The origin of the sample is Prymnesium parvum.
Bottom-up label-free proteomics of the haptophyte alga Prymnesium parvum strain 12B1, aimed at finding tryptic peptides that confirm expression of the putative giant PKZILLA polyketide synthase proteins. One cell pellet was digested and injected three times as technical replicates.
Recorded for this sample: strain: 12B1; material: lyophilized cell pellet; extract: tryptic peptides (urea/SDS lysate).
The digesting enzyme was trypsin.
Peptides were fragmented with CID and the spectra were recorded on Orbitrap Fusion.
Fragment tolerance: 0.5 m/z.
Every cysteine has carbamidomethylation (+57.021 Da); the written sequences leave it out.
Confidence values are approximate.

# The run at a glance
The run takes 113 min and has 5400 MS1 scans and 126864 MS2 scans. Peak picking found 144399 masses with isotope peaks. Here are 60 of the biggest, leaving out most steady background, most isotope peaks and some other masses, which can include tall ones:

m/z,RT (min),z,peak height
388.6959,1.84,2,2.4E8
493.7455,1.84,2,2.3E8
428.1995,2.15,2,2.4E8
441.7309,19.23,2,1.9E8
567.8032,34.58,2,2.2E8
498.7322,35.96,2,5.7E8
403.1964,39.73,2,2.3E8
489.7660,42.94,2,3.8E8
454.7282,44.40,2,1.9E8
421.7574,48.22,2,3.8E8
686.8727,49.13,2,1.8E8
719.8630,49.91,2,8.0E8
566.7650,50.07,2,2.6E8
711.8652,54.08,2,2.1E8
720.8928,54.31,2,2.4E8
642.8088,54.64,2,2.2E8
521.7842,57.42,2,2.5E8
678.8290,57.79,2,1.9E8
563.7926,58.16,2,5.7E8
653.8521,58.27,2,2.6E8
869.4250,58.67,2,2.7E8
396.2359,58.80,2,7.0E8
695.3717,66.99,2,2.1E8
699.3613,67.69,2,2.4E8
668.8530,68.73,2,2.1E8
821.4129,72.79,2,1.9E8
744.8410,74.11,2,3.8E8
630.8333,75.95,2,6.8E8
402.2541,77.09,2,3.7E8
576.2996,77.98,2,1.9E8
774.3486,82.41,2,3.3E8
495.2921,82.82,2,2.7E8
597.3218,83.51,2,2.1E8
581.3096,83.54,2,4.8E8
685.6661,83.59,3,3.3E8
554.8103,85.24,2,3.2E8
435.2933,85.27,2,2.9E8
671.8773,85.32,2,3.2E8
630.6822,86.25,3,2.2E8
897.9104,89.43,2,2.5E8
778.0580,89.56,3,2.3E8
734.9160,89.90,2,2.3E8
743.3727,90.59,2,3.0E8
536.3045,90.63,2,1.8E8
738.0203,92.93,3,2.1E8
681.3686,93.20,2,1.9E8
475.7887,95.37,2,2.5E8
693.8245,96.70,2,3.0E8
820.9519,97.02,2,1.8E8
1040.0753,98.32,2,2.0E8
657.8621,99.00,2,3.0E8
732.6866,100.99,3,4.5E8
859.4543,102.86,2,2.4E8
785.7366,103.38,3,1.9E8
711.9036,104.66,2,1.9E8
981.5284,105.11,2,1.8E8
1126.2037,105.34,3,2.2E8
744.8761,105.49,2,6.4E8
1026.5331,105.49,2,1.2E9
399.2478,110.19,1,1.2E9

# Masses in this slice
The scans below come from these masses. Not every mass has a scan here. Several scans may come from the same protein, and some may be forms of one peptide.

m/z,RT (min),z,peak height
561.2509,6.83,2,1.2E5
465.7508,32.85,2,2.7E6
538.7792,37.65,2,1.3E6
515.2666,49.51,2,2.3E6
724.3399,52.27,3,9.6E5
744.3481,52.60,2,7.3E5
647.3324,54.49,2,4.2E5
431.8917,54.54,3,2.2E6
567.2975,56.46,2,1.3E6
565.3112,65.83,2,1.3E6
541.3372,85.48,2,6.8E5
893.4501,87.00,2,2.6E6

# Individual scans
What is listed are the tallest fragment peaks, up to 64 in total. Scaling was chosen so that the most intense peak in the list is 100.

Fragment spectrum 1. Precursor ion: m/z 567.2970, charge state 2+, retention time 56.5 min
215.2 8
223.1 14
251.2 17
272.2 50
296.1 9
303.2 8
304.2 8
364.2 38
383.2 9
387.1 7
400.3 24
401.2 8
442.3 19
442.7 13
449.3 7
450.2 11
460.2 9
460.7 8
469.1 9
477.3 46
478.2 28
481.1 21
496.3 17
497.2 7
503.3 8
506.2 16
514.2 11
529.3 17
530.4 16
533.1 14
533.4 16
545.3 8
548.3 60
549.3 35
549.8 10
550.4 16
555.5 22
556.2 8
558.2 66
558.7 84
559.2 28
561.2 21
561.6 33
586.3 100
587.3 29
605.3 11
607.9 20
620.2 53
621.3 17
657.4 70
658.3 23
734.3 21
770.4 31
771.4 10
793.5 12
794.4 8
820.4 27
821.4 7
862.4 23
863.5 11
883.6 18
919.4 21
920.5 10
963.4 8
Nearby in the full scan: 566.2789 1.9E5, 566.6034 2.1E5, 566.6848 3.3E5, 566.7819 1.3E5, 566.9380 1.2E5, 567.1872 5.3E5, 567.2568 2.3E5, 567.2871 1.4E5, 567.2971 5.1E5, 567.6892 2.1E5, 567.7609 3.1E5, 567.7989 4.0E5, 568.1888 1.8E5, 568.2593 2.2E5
Leading candidate: SYLLAGEQPR (0.99)
Protein: Uncharacterized protein (AB1Y20_014157, A0AB34IFD0)
Assignments: 223.1 (a2), 251.2 (b2), 272.2 (y2), 364.2 (b3), 383.2 (y3-NH3), 400.3 (y3), 401.2 (y3 isotope), 442.3 (y8++), 449.3 (a4), 477.3 (b4), 529.3 (y4), 548.3 (b5), 558.7 (prec-H2O++), 586.3 (y5), 605.3 (b6), 657.4 (y6), 658.3 (y6 isotope), 734.3 (b7), 770.4 (y7), 771.4 (y7 isotope), 862.4 (b8), 863.5 (b8 isotope), 883.6 (y8)

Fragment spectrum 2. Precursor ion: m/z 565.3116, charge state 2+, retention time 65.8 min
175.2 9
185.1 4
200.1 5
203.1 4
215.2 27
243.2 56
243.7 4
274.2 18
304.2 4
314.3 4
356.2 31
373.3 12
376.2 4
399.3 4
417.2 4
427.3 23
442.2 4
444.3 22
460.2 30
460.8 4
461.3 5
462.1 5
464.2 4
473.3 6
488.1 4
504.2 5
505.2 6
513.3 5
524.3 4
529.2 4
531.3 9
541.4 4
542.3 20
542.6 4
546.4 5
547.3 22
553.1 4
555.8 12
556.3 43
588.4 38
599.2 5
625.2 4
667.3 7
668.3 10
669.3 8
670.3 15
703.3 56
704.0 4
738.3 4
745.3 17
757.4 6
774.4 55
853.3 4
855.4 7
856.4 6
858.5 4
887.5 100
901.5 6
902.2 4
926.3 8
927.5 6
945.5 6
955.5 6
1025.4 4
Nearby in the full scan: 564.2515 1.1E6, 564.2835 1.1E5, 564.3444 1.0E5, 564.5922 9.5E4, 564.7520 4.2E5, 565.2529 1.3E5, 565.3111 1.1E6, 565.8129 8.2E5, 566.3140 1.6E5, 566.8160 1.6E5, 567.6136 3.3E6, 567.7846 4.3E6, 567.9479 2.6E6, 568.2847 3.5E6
Leading candidate: LELADGASVVR (0.99)
Protein: Uncharacterized protein (AB1Y20_014157, A0AB34IFD0)
Assignments: 175.2 (y1), 215.2 (a2), 243.2 (b2), 274.2 (y2), 356.2 (b3), 373.3 (y3), 399.3 (a4), 427.3 (b4), 442.2 (y4-H2O), 444.3 (y9++), 460.2 (y4), 513.3 (y5-H2O), 524.3 (b5-H2O), 531.3 (y5), 542.3 (b5), 556.3 (prec-H2O++), 588.4 (y6), 599.2 (b6), 670.3 (b7), 703.3 (y7), 774.4 (y8), 856.4 (b9), 887.5 (y9), 955.5 (b10)

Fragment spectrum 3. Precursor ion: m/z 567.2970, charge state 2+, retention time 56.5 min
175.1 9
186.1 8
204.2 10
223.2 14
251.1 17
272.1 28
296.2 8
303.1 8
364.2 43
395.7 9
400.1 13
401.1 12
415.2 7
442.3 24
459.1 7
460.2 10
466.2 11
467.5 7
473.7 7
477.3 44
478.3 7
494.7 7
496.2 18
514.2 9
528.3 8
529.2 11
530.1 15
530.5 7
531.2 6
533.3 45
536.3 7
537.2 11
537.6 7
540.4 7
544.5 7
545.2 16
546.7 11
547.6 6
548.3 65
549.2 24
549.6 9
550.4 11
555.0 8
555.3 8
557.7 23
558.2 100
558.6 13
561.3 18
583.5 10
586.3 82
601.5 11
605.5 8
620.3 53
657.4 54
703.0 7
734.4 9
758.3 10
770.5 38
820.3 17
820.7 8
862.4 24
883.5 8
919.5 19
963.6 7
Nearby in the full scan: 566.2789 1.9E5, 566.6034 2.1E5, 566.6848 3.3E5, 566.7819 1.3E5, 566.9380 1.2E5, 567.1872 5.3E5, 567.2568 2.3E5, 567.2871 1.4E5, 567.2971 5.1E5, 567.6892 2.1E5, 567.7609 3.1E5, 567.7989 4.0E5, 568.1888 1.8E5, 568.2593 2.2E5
The same precursor as scan 1 and at about the same time. Shared peaks include scan 1's y2, y3, y4, y5, y6, y7, y8 and y8++.
Leading candidate: SYLLAGEQPR (0.99)
Protein: Uncharacterized protein (AB1Y20_014157, A0AB34IFD0)
Assignments: 175.1 (y1), 223.2 (a2), 251.1 (b2), 272.1 (y2), 364.2 (b3), 400.1 (y3), 442.3 (y8++), 459.1 (b4-H2O), 477.3 (b4), 478.3 (b4 isotope), 529.2 (y4), 548.3 (b5), 549.2 (b5 isotope), 558.2 (prec-H2O++), 586.3 (y5), 605.5 (b6), 657.4 (y6), 734.4 (b7), 770.5 (y7), 862.4 (b8), 883.5 (y8)

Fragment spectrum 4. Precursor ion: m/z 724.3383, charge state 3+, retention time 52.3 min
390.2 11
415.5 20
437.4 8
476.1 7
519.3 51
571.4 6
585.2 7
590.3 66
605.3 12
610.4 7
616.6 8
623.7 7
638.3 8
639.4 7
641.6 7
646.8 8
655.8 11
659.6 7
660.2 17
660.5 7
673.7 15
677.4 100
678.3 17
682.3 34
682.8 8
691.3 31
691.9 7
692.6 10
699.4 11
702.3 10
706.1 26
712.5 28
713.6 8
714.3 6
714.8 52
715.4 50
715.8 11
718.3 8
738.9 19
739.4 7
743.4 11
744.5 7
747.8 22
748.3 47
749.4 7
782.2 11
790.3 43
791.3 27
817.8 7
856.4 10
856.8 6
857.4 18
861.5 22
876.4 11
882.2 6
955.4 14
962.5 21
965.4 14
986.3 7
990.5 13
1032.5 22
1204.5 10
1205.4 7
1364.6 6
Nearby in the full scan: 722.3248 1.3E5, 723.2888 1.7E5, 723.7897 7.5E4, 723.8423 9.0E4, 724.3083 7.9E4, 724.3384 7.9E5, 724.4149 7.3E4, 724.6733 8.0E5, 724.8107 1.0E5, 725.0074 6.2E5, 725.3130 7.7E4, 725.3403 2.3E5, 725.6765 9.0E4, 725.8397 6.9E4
Leading candidate: QIEQNHGECLTAISAEQSR (0.99)
Protein: t-SNARE coiled-coil homology domain-containing protein (AB1Y20_016694, A0AB34IDR0)
Assignments: 390.2 (y3), 519.3 (y4), 590.3 (y5), 605.3 (b10++), 646.8 (b11-H2O++), 655.8 (b11++), 677.4 (y6), 678.3 (y6 isotope), 691.3 (b12++), 718.3 (prec-H2O+++), 738.9 (b13-H2O++), 748.3 (b13++), 790.3 (y7), 861.5 (y8), 955.4 (b17++), 962.5 (y9), 965.4 (y17++)

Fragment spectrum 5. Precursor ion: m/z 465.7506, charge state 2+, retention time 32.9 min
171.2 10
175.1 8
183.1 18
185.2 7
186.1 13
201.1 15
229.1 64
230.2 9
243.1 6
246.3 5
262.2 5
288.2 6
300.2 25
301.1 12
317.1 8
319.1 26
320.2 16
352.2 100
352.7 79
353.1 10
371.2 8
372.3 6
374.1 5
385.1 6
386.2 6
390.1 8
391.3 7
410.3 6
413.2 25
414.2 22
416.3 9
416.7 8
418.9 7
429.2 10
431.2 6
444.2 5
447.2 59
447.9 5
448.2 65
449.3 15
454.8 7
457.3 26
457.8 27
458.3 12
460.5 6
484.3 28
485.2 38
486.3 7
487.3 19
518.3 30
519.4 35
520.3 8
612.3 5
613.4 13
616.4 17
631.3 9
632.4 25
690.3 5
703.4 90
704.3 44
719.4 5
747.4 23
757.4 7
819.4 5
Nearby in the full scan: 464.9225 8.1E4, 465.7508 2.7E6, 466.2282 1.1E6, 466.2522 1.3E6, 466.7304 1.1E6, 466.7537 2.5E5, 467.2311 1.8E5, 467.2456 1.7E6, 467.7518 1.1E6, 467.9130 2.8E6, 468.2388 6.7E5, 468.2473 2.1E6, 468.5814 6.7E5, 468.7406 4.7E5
Leading candidate: LGELAGAGSR (0.99)
Protein: t-SNARE coiled-coil homology domain-containing protein (AB1Y20_016694, A0AB34IDR0)
Assignments: 171.2 (b2), 175.1 (y1), 262.2 (y2), 300.2 (b3), 319.1 (y3), 390.1 (y4), 413.2 (b4), 429.2 (y5-H2O), 447.2 (y5), 484.3 (b5), 518.3 (y6), 612.3 (b7), 631.3 (y7)

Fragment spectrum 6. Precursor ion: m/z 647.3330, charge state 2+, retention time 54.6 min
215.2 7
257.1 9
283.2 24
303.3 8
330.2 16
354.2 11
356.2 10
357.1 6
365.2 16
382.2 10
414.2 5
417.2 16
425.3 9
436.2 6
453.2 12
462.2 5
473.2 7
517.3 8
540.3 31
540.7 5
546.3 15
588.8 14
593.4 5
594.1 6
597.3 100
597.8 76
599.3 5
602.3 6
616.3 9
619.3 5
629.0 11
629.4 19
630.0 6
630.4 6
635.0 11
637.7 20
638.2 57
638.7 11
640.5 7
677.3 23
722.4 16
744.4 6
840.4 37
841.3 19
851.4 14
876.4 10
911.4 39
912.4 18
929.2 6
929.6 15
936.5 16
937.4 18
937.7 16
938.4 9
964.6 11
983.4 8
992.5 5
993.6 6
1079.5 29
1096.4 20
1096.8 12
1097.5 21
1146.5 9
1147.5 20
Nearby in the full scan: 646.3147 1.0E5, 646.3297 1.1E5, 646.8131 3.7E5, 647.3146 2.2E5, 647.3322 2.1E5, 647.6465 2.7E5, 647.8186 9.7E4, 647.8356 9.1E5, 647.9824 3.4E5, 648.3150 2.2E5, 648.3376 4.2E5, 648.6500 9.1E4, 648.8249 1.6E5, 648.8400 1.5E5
Leading candidate: TLDLENKDFAK (0.99)
Protein: t-SNARE coiled-coil homology domain-containing protein (AB1Y20_016694, A0AB34IDR0)
Assignments: 215.2 (b2), 330.2 (b3), 365.2 (y3), 425.3 (b4-H2O), 462.2 (y4-H2O), 540.3 (y9++), 597.3 (y10++), 638.2 (prec-H2O++), 722.4 (y6), 851.4 (y7), 911.4 (b8-H2O), 929.6 (b8), 964.6 (y8), 1079.5 (y9), 1147.5 (b10)

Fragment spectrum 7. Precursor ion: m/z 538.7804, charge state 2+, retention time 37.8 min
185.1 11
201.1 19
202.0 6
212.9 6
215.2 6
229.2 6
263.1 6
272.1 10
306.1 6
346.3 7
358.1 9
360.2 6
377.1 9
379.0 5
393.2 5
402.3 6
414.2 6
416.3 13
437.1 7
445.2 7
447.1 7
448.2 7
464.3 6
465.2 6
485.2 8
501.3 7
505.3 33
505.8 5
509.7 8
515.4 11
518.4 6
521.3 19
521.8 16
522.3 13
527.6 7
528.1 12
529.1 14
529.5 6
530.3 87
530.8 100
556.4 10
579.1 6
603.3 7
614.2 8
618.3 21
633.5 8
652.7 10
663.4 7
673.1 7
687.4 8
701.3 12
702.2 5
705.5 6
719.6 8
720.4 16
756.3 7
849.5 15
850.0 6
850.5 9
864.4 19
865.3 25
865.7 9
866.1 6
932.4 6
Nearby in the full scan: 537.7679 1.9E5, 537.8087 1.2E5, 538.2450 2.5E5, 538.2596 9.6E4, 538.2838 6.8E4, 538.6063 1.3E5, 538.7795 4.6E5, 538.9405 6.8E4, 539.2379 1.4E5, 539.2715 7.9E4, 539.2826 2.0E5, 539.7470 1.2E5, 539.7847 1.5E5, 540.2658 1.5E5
Leading candidate: not identified

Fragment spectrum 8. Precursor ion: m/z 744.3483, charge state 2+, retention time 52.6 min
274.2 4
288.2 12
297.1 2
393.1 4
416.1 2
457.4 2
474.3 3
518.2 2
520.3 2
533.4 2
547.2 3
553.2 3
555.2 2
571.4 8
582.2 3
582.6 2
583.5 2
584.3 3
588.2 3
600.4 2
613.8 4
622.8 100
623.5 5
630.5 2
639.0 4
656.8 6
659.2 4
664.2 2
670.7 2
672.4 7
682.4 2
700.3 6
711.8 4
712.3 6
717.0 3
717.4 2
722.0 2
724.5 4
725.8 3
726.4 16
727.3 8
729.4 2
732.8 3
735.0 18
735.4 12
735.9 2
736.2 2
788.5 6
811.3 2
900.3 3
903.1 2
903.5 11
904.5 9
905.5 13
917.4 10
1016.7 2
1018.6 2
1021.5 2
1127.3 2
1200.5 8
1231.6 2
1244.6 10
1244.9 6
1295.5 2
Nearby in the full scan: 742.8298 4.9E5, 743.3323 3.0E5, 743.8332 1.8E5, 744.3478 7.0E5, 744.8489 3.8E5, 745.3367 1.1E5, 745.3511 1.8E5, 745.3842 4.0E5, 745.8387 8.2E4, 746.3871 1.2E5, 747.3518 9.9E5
Leading candidate: GSVPTEEEANADLR (0.99)
Protein: Uncharacterized protein (AB1Y20_014157, A0AB34IFD0)
Assignments: 288.2 (y2), 474.3 (y4), 553.2 (b6-H2O), 588.2 (y5), 622.8 (y11++), 682.4 (b7-H2O), 700.3 (b7), 735.0 (prec-H2O++), 788.5 (y7), 811.3 (b8-H2O), 917.4 (y8), 1200.5 (b12), 1244.6 (y11), 1295.5 (b13-H2O)

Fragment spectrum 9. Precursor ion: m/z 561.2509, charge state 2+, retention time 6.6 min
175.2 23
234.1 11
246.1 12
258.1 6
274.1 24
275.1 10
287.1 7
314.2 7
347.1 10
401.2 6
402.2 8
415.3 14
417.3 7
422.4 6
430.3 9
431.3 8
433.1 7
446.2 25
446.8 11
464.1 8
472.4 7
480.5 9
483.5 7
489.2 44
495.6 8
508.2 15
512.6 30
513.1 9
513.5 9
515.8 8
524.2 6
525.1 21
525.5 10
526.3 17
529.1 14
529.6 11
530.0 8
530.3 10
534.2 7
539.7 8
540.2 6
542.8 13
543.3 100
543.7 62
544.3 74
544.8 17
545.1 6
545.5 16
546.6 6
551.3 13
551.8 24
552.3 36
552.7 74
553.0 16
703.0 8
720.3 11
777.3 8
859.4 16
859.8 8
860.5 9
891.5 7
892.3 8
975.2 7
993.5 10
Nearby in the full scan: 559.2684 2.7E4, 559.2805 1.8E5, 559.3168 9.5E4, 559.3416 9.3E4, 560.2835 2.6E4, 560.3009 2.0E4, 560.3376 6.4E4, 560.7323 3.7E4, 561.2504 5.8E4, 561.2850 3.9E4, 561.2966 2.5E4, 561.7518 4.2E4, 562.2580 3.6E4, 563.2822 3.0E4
Leading candidate: ETNGCASQVR (0.99)
Protein: t-SNARE coiled-coil homology domain-containing protein (AB1Y20_016694, A0AB34IDR0)
Assignments: 175.2 (y1), 274.1 (y2), 446.2 (y8++), 489.2 (y4), 534.2 (a5), 552.7 (prec-H2O++), 720.3 (y6 or b7), 777.3 (y7), 891.5 (y8), 975.2 (y9-NH3)

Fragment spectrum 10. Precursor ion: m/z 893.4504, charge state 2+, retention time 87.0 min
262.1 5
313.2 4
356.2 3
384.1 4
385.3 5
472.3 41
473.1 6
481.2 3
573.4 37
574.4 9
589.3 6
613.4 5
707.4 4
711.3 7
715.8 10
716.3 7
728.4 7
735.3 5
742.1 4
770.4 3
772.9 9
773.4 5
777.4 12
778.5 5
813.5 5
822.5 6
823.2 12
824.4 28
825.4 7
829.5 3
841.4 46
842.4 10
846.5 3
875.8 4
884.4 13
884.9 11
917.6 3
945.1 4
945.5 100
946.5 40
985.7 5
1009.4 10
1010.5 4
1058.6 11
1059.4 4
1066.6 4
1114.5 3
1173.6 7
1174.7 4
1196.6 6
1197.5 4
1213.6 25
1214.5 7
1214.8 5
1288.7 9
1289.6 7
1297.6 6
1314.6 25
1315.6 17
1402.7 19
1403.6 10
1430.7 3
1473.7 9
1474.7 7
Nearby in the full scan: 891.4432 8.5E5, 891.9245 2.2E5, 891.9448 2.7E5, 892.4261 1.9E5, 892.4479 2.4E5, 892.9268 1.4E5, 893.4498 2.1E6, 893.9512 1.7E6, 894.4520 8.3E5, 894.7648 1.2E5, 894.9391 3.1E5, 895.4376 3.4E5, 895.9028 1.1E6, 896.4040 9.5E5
Leading candidate: AAVAANDDLPAGFTPLDK (0.99)
Protein: Uncharacterized protein (AB1Y20_012121, A0AB34INM3)
Assignments: 262.1 (y2), 313.2 (b4), 356.2 (a5), 384.1 (b5), 472.3 (y4), 481.2 (b6-NH3), 573.4 (y5), 574.4 (y5 isotope), 613.4 (b7), 711.3 (b8-NH3), 728.4 (b8), 772.9 (y15++), 777.4 (y7), 778.5 (y7 isotope), 822.5 (y16++), 824.4 (b9-NH3), 825.4 (b9-NH3 isotope), 841.4 (b9), 842.4 (b9 isotope), 884.4 (prec-H2O++), 945.5 (y9), 946.5 (y9 isotope), 1009.4 (b11), 1010.5 (b11 isotope), 1058.6 (y10), 1066.6 (b12), 1173.6 (y11), 1174.7 (y11 isotope), 1196.6 (b13-NH3), 1197.5 (b13-NH3 isotope), 1213.6 (b13), 1214.5 (b13 isotope), 1288.7 (y12), 1289.6 (y12 isotope), 1297.6 (b14-NH3), 1314.6 (b14), 1315.6 (b14 isotope), 1402.7 (y13), 1403.6 (y13 isotope), 1473.7 (y14), 1474.7 (y14 isotope)

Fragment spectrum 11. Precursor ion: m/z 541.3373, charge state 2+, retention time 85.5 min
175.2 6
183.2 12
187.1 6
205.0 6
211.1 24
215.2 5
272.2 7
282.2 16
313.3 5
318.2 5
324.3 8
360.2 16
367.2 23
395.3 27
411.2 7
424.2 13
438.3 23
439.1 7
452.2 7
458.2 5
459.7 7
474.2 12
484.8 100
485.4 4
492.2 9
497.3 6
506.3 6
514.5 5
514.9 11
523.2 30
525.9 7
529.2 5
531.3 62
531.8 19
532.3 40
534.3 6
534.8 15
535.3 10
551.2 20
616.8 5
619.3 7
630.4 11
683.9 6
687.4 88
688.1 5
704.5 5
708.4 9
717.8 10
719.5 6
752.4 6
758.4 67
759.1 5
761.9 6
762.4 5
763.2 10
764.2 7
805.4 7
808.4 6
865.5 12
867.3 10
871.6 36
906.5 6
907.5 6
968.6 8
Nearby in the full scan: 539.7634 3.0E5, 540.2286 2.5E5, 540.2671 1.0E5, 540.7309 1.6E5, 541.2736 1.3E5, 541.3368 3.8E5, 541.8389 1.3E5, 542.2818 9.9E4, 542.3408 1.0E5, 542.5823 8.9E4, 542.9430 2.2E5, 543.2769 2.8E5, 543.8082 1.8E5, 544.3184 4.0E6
Leading candidate: LPLAGVGSLVR (0.99)
Protein: Uncharacterized protein (AB1Y20_014157, A0AB34IFD0)
Assignments: 175.2 (y1), 183.2 (a2), 211.1 (b2), 324.3 (b3), 367.2 (a4), 395.3 (b4), 452.2 (b5), 474.2 (y4), 484.8 (y10++), 531.3 (y5), 551.2 (b6), 630.4 (y6), 687.4 (y7), 758.4 (y8), 808.4 (b9), 871.6 (y9), 968.6 (y10)

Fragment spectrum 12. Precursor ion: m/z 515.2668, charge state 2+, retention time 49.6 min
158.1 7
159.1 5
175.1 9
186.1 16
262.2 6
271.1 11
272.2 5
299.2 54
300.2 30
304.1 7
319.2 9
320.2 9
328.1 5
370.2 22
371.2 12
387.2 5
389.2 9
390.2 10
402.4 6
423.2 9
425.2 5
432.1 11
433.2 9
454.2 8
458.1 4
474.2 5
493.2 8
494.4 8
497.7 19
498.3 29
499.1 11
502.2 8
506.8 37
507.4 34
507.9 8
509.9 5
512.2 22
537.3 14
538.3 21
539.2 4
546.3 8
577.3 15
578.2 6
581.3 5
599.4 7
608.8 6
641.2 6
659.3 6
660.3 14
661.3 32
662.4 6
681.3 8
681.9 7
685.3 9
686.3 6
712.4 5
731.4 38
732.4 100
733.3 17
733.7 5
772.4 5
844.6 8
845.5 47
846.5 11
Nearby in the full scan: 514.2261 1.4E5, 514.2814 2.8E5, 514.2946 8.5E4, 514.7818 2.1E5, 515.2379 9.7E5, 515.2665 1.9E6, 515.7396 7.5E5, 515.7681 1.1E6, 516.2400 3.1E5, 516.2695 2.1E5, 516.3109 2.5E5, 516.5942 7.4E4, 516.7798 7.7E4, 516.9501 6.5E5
Leading candidate: NALADIQER (0.99)
Protein: t-SNARE coiled-coil homology domain-containing protein (AB1Y20_016694, A0AB34IDR0)
Assignments: 175.1 (y1), 186.1 (b2), 271.1 (a3), 299.2 (b3), 304.1 (y2), 370.2 (b4), 432.1 (y3), 581.3 (b6-NH3), 660.3 (y5), 731.4 (y6), 844.6 (y7)

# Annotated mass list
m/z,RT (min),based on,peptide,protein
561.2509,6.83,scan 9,ETNGCASQVR,t-SNARE coiled-coil homology domain-containing protein (A0AB34IDR0)
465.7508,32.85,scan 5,LGELAGAGSR,t-SNARE coiled-coil homology domain-containing protein (A0AB34IDR0)
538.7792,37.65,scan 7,unknown,-
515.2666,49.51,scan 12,NALADIQER,t-SNARE coiled-coil homology domain-containing protein (A0AB34IDR0)
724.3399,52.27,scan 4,QIEQNHGECLTAISAEQSR,t-SNARE coiled-coil homology domain-containing protein (A0AB34IDR0)
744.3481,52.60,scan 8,GSVPTEEEANADLR,Uncharacterized protein (A0AB34IFD0)
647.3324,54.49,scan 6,TLDLENKDFAK,t-SNARE coiled-coil homology domain-containing protein (A0AB34IDR0)
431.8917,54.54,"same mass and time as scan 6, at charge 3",TLDLENKDFAK,t-SNARE coiled-coil homology domain-containing protein (A0AB34IDR0)
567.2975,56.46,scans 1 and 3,SYLLAGEQPR,Uncharacterized protein (A0AB34IFD0)
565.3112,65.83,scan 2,LELADGASVVR,Uncharacterized protein (A0AB34IFD0)
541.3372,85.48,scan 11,LPLAGVGSLVR,Uncharacterized protein (A0AB34IFD0)
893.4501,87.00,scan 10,AAVAANDDLPAGFTPLDK,Uncharacterized protein (A0AB34INM3)

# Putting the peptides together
- Scans 1, 2, 3, 8 and 11: 4 peptides of Uncharacterized protein (AB1Y20_014157, A0AB34IFD0). These scans cover residues 91-101, 142-152, 199-208 and 385-398 of its 662 residues.
- Scans 4, 5, 6, 9 and 12: 5 peptides of t-SNARE coiled-coil homology domain-containing protein (AB1Y20_016694, A0AB34IDR0). These scans cover residues 59-68, 108-126, 138-147, 152-162 and 250-258 of its 386 residues.